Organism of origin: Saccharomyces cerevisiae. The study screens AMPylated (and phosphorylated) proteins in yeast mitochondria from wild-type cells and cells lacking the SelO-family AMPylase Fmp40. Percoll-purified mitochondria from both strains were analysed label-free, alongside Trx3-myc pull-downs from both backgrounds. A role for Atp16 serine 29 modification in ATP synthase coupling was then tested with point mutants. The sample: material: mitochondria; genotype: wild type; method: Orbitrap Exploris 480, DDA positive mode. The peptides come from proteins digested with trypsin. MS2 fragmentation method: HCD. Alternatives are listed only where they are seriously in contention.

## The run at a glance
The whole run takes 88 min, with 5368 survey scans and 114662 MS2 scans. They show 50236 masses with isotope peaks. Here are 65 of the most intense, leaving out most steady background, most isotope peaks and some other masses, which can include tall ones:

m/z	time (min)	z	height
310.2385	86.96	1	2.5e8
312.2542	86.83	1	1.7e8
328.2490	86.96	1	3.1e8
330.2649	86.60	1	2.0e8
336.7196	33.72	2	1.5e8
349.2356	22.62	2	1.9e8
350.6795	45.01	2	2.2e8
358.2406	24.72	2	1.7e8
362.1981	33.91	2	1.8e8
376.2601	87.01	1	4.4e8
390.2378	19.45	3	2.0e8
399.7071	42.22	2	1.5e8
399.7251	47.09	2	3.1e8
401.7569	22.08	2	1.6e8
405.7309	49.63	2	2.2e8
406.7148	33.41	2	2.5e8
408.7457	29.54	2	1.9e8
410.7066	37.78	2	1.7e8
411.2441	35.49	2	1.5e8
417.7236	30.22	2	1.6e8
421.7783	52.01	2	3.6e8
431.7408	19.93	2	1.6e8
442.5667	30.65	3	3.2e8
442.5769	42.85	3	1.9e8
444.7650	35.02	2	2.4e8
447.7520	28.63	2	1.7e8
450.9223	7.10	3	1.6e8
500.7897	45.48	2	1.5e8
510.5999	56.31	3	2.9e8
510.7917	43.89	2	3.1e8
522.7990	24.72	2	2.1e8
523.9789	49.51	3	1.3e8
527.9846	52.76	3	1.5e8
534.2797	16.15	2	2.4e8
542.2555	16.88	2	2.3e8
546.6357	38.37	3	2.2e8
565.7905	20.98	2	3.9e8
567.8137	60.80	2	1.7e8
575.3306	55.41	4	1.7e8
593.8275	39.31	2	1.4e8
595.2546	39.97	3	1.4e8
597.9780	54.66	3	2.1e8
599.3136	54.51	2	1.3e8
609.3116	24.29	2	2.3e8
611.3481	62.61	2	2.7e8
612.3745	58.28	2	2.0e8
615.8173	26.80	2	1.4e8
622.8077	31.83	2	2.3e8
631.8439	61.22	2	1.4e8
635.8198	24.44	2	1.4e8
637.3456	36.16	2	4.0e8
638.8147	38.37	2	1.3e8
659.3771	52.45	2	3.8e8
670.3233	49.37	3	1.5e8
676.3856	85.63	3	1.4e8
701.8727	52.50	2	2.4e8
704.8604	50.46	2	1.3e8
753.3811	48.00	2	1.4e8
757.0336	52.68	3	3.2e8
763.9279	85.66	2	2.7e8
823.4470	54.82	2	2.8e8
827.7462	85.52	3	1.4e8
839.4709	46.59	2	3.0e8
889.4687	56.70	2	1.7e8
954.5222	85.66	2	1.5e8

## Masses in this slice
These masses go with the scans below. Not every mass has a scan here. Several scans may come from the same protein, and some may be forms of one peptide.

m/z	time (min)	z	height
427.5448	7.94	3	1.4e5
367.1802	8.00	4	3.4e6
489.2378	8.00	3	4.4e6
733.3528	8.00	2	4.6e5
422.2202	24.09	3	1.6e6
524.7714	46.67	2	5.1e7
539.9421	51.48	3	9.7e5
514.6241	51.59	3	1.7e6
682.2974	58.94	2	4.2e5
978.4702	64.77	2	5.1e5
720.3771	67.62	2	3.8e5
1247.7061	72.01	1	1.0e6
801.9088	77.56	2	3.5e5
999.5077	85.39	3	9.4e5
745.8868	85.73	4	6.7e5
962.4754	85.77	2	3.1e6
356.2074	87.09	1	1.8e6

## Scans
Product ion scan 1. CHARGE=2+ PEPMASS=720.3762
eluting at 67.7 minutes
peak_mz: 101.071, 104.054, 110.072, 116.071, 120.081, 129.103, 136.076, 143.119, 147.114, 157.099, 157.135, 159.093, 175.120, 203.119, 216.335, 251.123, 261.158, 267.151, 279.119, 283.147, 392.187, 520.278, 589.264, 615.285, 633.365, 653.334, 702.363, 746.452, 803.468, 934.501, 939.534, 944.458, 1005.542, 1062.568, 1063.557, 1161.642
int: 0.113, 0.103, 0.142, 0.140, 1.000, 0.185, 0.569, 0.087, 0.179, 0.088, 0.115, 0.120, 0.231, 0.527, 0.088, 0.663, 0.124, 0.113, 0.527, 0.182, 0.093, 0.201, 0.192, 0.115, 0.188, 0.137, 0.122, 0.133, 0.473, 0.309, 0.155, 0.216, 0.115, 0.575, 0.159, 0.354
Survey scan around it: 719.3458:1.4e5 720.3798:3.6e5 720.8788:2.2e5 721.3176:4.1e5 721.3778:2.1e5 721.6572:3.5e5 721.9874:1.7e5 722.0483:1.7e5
Explained peaks:
y1+ +K: 147.114
y6+: 520.278
y7+ +L: 633.365
y8+ +L: 746.452
y9+ +G: 803.468
y10+ +M: 934.501
y11+ +A: 1005.542
y12+ +G: 1062.568
y13+ +V: 1161.642
b2+ +FM: 279.119
y1-H2O+: 129.103
a2+: 251.123
int(VG): 157.099
Imm-M: 104.054
Imm-F: 120.081
Candidates:
1. FMVGAMGLLSSAGAK (99%)
From: Cytochrome b-c1 complex subunit Rieske, mitochondrial (RIP1, P08067)

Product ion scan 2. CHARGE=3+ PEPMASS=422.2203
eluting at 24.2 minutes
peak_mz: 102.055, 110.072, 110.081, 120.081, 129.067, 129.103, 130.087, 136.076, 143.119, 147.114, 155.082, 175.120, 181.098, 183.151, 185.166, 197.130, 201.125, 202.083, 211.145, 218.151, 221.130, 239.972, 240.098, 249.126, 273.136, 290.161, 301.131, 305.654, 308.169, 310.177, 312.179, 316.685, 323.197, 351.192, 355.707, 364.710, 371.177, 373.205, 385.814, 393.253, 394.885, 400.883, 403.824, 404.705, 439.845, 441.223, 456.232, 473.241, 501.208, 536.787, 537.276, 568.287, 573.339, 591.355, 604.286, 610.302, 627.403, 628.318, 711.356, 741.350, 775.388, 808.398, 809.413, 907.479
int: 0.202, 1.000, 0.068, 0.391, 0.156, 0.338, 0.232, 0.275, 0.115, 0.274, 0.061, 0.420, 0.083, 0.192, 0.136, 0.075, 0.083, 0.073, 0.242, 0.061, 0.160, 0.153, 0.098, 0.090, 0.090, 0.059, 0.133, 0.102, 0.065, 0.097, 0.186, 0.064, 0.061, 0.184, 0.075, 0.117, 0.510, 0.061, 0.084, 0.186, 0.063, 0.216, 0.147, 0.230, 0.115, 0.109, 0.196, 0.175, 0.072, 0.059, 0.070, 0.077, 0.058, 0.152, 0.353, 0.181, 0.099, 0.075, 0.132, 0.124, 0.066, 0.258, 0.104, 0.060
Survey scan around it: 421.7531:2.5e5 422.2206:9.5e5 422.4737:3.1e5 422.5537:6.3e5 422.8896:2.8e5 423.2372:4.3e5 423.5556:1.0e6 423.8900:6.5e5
Explained peaks:
y1+ +K: 147.114
y2+ +Y: 310.177
y3+ +Y: 473.241
y4+ +H: 610.302
y4++: 305.654
y5+ +T: 711.356
y6+ +P: 808.398
y6++: 404.705
y7+ +V: 907.479
y1-H2O+: 129.103
y1-NH3+: 130.087
b2-CH4SO+: 181.098
b4-CH4SO+: 393.253
b6-CH4SO+: 591.355
Imm-H: 110.072
Imm-Y: 136.076
Candidates:
1. M(ox)PLVPTHYYK (99%)
From: Aminomethyltransferase, mitochondrial (GCV1, P48015)

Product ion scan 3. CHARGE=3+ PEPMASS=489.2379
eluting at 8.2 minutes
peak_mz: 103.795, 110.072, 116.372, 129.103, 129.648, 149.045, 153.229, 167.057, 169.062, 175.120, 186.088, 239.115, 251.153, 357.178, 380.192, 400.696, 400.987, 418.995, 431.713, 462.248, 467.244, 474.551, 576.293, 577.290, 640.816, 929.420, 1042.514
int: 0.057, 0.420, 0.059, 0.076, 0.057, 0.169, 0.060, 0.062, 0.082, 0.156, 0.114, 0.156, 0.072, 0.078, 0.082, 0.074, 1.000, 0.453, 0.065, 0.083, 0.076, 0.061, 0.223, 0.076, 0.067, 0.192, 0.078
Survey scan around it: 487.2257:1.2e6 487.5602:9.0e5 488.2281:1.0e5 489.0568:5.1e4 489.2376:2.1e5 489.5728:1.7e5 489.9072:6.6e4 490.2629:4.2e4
Explained peaks:
y1+ +R: 175.120
y3+ +WT: 462.248
y4+ +N: 576.293
y5++ +H: 357.178
y6++ +S: 400.696
y7+ +E: 929.420
y8+ +I: 1042.514
y10++ +TH: 640.816
b2+ +GQ: 186.088
b2-NH3+: 169.062
int(HIE): 380.192
Imm-H: 110.072
Candidates:
1. GQTHIESHNWTR (99%)
From: Aminomethyltransferase, mitochondrial (GCV1, P48015)

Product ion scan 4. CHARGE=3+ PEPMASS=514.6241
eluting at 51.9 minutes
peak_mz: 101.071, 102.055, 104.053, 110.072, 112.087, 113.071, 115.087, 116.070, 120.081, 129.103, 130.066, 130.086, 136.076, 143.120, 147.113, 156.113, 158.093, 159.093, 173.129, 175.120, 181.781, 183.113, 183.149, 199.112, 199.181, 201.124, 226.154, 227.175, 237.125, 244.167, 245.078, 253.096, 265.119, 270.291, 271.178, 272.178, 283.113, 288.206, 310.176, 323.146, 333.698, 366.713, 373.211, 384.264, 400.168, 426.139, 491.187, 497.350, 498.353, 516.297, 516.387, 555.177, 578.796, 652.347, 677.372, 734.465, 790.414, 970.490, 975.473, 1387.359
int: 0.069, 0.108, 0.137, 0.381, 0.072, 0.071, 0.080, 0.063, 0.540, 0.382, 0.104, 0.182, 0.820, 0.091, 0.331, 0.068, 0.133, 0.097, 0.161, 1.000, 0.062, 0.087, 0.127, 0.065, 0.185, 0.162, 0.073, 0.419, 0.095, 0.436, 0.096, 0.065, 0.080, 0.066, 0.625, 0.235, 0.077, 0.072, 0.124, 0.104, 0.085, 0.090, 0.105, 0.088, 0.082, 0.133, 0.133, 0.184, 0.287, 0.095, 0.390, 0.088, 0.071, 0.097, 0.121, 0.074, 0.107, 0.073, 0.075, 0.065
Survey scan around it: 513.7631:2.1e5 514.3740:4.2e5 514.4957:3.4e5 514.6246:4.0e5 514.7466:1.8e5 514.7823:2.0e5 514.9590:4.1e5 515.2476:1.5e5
Explained peaks: no ion series assigned
Candidates: unidentified

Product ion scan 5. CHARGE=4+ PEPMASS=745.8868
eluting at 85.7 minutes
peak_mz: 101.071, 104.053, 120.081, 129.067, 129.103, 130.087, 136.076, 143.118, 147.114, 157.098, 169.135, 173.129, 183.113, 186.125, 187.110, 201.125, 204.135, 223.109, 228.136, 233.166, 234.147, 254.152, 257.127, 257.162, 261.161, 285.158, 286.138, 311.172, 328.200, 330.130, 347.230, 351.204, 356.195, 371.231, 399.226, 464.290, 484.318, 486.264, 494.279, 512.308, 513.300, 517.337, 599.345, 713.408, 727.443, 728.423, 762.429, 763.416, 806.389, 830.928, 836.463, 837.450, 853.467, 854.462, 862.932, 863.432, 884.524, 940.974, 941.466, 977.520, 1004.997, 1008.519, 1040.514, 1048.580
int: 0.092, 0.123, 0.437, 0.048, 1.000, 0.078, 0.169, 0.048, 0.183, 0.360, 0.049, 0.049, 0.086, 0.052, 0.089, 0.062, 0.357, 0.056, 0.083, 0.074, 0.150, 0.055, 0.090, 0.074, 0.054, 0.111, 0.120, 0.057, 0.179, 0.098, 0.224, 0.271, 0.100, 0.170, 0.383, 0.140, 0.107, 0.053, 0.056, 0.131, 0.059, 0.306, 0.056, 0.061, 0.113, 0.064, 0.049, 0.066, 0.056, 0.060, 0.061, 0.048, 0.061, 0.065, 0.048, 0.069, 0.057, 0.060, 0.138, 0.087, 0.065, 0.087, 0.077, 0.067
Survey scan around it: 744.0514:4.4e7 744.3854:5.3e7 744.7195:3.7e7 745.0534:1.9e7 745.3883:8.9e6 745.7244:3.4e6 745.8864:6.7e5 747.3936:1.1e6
Explained peaks:
y1+ +K: 147.114
b8+: 884.524
y1-H2O+: 129.103
y1-NH3+: 130.087
y2-NH3+: 201.125
a2+: 143.118
Imm-Q: 101.071
Imm-M: 104.053
Imm-F: 120.081
Candidates:
1. GLKPIVEFMSFNFSMQAIDHVVNSAAK (60%)
2. other (40%)
From: Pyruvate dehydrogenase E1 component subunit beta, mitochondrial (PDB1, P32473), if the peptide is right

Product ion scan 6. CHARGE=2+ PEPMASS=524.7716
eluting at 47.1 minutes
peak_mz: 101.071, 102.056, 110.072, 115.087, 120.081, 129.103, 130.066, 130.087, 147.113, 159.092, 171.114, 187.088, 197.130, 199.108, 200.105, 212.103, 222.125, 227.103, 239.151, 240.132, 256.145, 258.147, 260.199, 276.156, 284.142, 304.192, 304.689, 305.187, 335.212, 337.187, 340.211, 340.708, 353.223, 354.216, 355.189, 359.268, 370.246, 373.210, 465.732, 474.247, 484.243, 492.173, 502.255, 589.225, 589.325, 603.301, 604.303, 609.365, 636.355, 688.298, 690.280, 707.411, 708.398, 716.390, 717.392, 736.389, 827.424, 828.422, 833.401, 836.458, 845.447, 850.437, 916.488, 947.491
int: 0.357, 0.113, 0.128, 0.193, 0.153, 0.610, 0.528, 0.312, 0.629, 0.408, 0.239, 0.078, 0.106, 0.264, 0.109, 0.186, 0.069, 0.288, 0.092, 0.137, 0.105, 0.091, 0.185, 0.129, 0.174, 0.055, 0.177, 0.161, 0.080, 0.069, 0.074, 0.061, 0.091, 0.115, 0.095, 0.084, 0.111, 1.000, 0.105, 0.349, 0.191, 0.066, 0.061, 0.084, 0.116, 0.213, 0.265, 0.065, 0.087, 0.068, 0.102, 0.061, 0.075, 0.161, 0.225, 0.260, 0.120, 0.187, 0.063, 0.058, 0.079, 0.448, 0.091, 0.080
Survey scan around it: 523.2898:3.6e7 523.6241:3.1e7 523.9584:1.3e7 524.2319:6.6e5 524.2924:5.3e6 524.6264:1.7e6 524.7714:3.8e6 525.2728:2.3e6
Explained peaks:
y1+ +K: 147.113
y2+ +L: 260.199
y3+ +V: 359.268
y5+ +DD: 589.325
y6+ +F: 736.389
y7+ +N: 850.437
y8+ +P: 947.491
y8++: 474.247
b2+ +TP: 199.108
b6+: 690.280
y1-H2O+: 129.103
y1-NH3+: 130.087
y7-NH3+: 833.401
y8-NH3++: 465.732
a2+: 171.114
int(NFDD): 492.173
int(PNFDD): 589.225
int(PNFDDV): 688.298
Imm-F: 120.081
Candidates:
1. TPNFDDVLK (99%)
From: Cytochrome b-c1 complex subunit Rieske, mitochondrial (RIP1, P08067)
Likely also present: QKLPWAQLTEPEK, 3+, precursor 523.29. Ions: y2+ 276.156, b3+ 370.246, y3+ 373.210, y4+ 502.255, y5+ 603.301, y6+ 716.390

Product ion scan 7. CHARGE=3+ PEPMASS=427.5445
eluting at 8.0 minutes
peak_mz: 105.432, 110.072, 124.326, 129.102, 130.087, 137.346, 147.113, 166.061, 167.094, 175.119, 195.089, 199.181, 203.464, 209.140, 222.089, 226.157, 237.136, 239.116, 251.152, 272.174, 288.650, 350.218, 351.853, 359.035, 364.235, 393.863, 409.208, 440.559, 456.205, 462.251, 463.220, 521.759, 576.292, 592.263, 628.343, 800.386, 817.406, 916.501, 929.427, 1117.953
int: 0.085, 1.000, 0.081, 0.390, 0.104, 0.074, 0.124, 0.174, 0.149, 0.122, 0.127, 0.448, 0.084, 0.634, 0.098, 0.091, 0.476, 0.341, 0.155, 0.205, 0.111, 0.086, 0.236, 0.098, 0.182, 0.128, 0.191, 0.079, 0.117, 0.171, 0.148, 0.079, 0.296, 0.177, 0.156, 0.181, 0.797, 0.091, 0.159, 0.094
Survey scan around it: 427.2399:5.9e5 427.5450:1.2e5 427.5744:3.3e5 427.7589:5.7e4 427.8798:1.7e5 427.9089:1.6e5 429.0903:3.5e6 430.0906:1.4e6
Compared with scan 3, this peptide measures about 185.08 Da lighter. Recurring here: that scan's y1+, y3+, y4+ and y7+.
Explained peaks:
y1+ +R: 175.119
y3+ +WT: 462.251
y4+ +N: 576.292
y4++: 288.650
y6+ +SH: 800.386
y7+ +E: 929.427
y8++ +I: 521.759
y9+++ +H: 393.863
b2+ +TH: 239.116
Imm-H: 110.072
Candidates:
1. THIESHNWTR (99%)
From: Aminomethyltransferase, mitochondrial (GCV1, P48015)

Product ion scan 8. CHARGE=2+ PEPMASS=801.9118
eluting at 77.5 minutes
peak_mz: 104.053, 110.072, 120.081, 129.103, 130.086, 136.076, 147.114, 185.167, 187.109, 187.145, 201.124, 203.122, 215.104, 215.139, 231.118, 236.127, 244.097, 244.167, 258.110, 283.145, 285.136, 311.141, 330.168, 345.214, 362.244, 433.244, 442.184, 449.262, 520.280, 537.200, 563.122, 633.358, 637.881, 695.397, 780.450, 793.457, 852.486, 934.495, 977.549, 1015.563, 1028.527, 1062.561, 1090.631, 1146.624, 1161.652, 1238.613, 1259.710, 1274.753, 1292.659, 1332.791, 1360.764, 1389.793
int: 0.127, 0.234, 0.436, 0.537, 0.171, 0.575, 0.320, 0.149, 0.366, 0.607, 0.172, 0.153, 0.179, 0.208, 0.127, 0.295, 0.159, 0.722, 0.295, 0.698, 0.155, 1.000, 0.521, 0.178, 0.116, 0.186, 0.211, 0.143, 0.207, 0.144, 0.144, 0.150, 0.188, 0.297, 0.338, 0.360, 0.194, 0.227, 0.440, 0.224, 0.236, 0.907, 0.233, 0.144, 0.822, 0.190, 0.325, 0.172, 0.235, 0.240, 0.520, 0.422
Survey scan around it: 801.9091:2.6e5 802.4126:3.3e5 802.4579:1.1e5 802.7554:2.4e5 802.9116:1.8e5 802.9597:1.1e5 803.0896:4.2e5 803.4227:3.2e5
Compared with scan 1, the neutral mass is about 163.07 Da heavier. Shared peaks include that scan's y1+, y6+, y7+, y10+, y12+ and y13+. Shifted by that mass: that scan's b2+ to 442.184 (b3+ here).
Explained peaks:
y1+ +K: 147.114
y5+: 433.244
y6+ +S: 520.280
y7+ +L: 633.358
y10+ +MGL: 934.495
y12+ +GA: 1062.561
y13+ +V: 1161.652
y14+ +M: 1292.659
b2+ +YF: 311.141
b3+ +M: 442.184
y1-H2O+: 129.103
y1-NH3+: 130.086
y2-NH3+: 201.124
a2+: 283.145
Imm-M: 104.053
Imm-F: 120.081
Imm-Y: 136.076
Candidates:
1. YFMVGAMGLLSSAGAK (99%)
From: Cytochrome b-c1 complex subunit Rieske, mitochondrial (RIP1, P08067)

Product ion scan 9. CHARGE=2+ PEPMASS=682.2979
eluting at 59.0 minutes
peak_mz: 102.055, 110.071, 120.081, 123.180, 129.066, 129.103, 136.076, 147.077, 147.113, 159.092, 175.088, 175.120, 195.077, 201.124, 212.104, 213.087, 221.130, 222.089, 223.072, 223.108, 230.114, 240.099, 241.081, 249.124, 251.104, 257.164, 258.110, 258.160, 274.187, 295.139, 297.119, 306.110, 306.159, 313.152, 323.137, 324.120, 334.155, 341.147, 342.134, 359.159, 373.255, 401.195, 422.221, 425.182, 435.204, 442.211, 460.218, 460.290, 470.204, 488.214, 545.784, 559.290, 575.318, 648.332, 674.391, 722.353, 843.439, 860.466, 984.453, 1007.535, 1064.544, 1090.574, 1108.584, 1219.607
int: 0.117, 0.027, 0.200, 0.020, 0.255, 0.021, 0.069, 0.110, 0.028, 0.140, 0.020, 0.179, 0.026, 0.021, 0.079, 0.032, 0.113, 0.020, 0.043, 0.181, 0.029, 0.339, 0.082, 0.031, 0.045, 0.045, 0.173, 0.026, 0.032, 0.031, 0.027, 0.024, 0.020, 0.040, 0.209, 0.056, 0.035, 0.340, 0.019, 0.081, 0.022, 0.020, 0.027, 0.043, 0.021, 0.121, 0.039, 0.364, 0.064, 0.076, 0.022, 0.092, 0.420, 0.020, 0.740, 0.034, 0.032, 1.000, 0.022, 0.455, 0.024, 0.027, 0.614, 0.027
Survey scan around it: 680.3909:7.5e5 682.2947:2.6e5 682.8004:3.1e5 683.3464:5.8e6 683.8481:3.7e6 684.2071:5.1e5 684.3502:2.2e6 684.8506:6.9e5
Explained peaks:
y1+ +K: 147.113
y4+ +PWE: 559.290
y5+ +Y: 722.353
y7+ +FD: 984.453
b2+ +SY: 251.104
y1-H2O+: 129.103
a2+: 223.108
Imm-E: 102.055
Imm-F: 120.081
Imm-Y: 136.076
Imm-W: 159.092
Candidates:
1. SYEFDYPWEK (90%)
From: Protein UPS3, mitochondrial (UPS3, Q04006)

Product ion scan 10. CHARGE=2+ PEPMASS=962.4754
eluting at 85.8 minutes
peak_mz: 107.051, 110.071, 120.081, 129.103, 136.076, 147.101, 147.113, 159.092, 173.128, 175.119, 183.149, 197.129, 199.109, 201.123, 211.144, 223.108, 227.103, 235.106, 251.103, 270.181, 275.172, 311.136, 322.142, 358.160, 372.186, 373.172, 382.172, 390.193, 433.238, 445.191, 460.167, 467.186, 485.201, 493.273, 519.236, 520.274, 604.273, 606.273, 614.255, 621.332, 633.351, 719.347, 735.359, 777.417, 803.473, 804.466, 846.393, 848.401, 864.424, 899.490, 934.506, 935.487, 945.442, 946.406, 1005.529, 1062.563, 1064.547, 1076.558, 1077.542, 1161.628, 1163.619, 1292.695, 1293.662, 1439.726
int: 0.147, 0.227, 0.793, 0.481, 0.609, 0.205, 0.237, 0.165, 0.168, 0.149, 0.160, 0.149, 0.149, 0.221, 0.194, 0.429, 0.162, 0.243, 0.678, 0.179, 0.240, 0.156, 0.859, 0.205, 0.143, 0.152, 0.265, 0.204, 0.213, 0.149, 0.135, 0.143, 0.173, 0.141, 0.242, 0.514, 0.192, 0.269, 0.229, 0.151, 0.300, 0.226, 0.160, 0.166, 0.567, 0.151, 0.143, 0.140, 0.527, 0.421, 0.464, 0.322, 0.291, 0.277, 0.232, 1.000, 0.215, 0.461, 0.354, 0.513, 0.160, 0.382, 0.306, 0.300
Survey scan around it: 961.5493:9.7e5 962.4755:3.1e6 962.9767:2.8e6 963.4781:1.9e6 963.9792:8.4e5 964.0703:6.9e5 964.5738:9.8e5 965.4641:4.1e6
Relative to scan 8, the neutral mass is about 321.13 Da heavier. Shared peaks include scan 8's y1+, y5+, y6+, y7+, y10+, y12+ and y13+.
Explained peaks:
y1+ +K: 147.113
y3+ +GA: 275.172
y5+ +SA: 433.238
y6+ +S: 520.274
y7+ +L: 633.351
y9+ +GL: 803.473
y10+ +M: 934.506
y11+ +A: 1005.529
y12+ +G: 1062.563
y13+ +V: 1161.628
y14+ +M: 1292.695
y15+ +F: 1439.726
b2+ +SY: 251.103
b3+ +A: 322.142
b4+ +Y: 485.201
y1-H2O+: 129.103
y2-NH3+: 201.123
b4-H2O+: 467.186
b5-H2O+: 614.255
a2+: 223.108
int(YA): 235.106
Imm-F: 120.081
Imm-Y: 136.076
Candidates:
1. SYAYFMVGAMGLLSSAGAK (99%)
From: Cytochrome b-c1 complex subunit Rieske, mitochondrial (RIP1, P08067)

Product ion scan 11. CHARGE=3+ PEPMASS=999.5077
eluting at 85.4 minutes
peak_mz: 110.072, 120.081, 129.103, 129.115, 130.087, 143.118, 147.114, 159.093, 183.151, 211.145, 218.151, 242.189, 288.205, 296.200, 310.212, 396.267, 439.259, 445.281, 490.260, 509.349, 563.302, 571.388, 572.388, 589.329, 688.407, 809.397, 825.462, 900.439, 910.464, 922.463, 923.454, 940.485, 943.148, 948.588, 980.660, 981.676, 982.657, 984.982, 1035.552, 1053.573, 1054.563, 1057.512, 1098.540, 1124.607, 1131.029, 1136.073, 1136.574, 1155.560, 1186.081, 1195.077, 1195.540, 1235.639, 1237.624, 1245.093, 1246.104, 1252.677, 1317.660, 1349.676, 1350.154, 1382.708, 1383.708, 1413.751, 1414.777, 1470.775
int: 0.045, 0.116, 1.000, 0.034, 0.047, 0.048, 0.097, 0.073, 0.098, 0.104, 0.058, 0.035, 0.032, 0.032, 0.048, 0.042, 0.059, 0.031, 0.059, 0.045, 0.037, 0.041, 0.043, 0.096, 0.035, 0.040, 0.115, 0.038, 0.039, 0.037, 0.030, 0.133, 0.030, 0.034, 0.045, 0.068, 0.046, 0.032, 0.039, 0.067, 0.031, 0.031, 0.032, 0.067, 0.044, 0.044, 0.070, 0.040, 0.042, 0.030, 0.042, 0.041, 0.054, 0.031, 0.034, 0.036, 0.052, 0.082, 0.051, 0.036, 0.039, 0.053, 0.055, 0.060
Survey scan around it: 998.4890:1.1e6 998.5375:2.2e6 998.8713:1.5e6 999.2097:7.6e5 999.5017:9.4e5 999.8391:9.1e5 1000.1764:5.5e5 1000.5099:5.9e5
Explained peaks:
y1+ +K: 147.114
y2+ +A: 218.151
y5+ +NSA: 490.260
y6+ +V: 589.329
y7+ +V: 688.407
y8+ +H: 825.462
y9+ +D: 940.485
y10+ +I: 1053.573
y11+ +A: 1124.607
y12+ +Q: 1252.677
y13+ +M: 1383.708
y15++ +FS: 809.397
y24++: 1349.676
b4+: 396.267
b5+ +I: 509.349
y1-H2O+: 129.103
y1-NH3+: 130.087
y9-H2O+: 922.463
y9-NH3+: 923.454
y10-H2O+: 1035.552
y12-NH3+: 1235.639
y24-CH4SO++: 1317.660
b6-NH3++: 296.200
a2+: 143.118
int(PIV): 310.212
int(PIVE): 439.259
Imm-H: 110.072
Imm-F: 120.081
Candidates:
1. GLKPIVEFM(ox)SFNFSMQAIDHVVNSAAK (95%)
From: Pyruvate dehydrogenase E1 component subunit beta, mitochondrial (PDB1, P32473)

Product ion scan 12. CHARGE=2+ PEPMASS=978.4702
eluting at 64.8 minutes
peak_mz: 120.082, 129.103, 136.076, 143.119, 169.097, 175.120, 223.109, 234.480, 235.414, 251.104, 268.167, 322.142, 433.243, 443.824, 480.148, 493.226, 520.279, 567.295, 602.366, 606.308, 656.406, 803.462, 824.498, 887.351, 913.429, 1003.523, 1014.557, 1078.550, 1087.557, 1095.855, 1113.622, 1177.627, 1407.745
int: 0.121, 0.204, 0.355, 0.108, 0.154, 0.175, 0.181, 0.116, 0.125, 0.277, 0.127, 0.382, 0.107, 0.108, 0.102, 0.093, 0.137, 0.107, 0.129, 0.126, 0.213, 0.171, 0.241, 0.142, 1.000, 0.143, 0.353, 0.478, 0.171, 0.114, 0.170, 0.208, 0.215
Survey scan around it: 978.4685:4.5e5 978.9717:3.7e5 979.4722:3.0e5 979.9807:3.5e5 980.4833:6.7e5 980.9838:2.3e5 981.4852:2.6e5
Compared with scan 10, the neutral mass is about 31.99 Da heavier. Recurring here: scan 10's b2+, b3+, y5+, y6+ and y9+.
Explained peaks:
y5+: 433.243
y6+ +S: 520.279
y9+ +GLL: 803.462
y12+ +GAM(ox): 1078.550
y13+ +V: 1177.627
b2+ +SY: 251.104
b3+ +A: 322.142
y1-H2O+: 129.103
y11-H2O+: 1003.523
y12-CH4SO+: 1014.557
y15-CH4SO+: 1407.745
a2+: 223.109
Imm-F: 120.082
Imm-Y: 136.076
Candidates:
1. SYAYFM(ox)VGAM(ox)GLLSSAGAK (90%)
From: Cytochrome b-c1 complex subunit Rieske, mitochondrial (RIP1, P08067)

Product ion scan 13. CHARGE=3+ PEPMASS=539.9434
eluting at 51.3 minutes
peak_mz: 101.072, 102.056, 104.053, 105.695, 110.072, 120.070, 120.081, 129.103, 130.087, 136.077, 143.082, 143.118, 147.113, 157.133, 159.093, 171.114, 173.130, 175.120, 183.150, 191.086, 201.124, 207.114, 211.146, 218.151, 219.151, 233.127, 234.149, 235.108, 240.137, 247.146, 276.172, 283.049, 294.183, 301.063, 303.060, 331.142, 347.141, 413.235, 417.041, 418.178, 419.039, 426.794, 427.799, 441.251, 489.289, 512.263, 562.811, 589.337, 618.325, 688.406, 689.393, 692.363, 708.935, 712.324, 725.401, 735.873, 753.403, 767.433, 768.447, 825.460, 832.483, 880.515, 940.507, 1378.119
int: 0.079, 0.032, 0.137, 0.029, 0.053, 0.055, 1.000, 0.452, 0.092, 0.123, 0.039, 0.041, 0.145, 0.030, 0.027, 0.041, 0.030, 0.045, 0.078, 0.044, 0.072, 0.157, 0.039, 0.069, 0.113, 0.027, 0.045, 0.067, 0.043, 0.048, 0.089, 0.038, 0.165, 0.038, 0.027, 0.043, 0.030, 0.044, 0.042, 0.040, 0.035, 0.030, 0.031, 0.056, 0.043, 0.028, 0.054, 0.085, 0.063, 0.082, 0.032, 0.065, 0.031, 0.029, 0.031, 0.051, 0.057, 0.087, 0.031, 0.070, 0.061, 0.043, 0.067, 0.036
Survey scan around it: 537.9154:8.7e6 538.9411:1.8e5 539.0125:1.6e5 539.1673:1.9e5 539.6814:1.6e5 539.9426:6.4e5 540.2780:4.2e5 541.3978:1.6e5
Compared with scan 11, the neutral mass is about 1378.69 Da lighter. Recurring here: scan 11's y1+, y2+, y6+, y7+ and y8+.
Explained peaks:
y1+ +K: 147.113
y2+ +A: 218.151
y6+: 589.337
y7+ +V: 688.406
y8+ +H: 825.460
y8++: 413.235
y9+ +D: 940.507
y11++ +AI: 562.811
y13++ +MQ: 692.363
y14++ +S: 735.873
b2+ +FS: 235.108
y1-H2O+: 129.103
y1-NH3+: 130.087
y2-NH3+: 201.124
y12-NH3++: 618.325
a2+: 207.114
int(AA): 143.082
int(SMQ): 347.141
int(SMQA): 418.178
Imm-Q: 101.072
Imm-M: 104.053
Imm-H: 110.072
Imm-F: 120.081
Candidates:
1. FSMQAIDHVVNSAAK (99%)
From: Pyruvate dehydrogenase E1 component subunit beta, mitochondrial (PDB1, P32473)

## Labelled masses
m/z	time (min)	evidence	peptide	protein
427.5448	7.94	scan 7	THIESHNWTR	GCV1
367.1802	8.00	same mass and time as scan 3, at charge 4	GQTHIESHNWTR	GCV1
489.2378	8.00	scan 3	GQTHIESHNWTR	GCV1
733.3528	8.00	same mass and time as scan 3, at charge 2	GQTHIESHNWTR	GCV1
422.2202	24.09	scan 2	M(ox)PLVPTHYYK	GCV1
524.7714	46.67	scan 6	TPNFDDVLK	RIP1
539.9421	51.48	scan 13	FSMQAIDHVVNSAAK	PDB1
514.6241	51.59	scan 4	unlabelled	-
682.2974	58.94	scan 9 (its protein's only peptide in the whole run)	SYEFDYPWEK	UPS3 (rests on one peptide)
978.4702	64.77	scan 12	SYAYFM(ox)VGAM(ox)GLLSSAGAK	RIP1
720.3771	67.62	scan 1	FMVGAMGLLSSAGAK	RIP1
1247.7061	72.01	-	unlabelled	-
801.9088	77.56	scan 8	YFMVGAMGLLSSAGAK	RIP1
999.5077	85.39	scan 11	GLKPIVEFM(ox)SFNFSMQAIDHVVNSAAK	PDB1
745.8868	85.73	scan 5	GLKPIVEFMSFNFSMQAIDHVVNSAAK (uncertain)	PDB1, if the peptide is right
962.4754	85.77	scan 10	SYAYFMVGAMGLLSSAGAK	RIP1
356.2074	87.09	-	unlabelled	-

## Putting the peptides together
- Scans 1, 6, 8, 10 and 12: 4 peptides of Cytochrome b-c1 complex subunit Rieske, mitochondrial (RIP1, P08067). These scans cover residues 36-44 and 54-72 of its 215 residues.
- Scans 2, 3 and 7: 3 peptides of Aminomethyltransferase, mitochondrial (GCV1, P48015). These scans cover residues 46-57 and 390-399 of its 400 residues.
- Scans 11 and 13: 2 peptides of Pyruvate dehydrogenase E1 component subunit beta, mitochondrial (PDB1, P32473). These scans cover residues 109-135 of its 366 residues. Scan 5 may belong here too.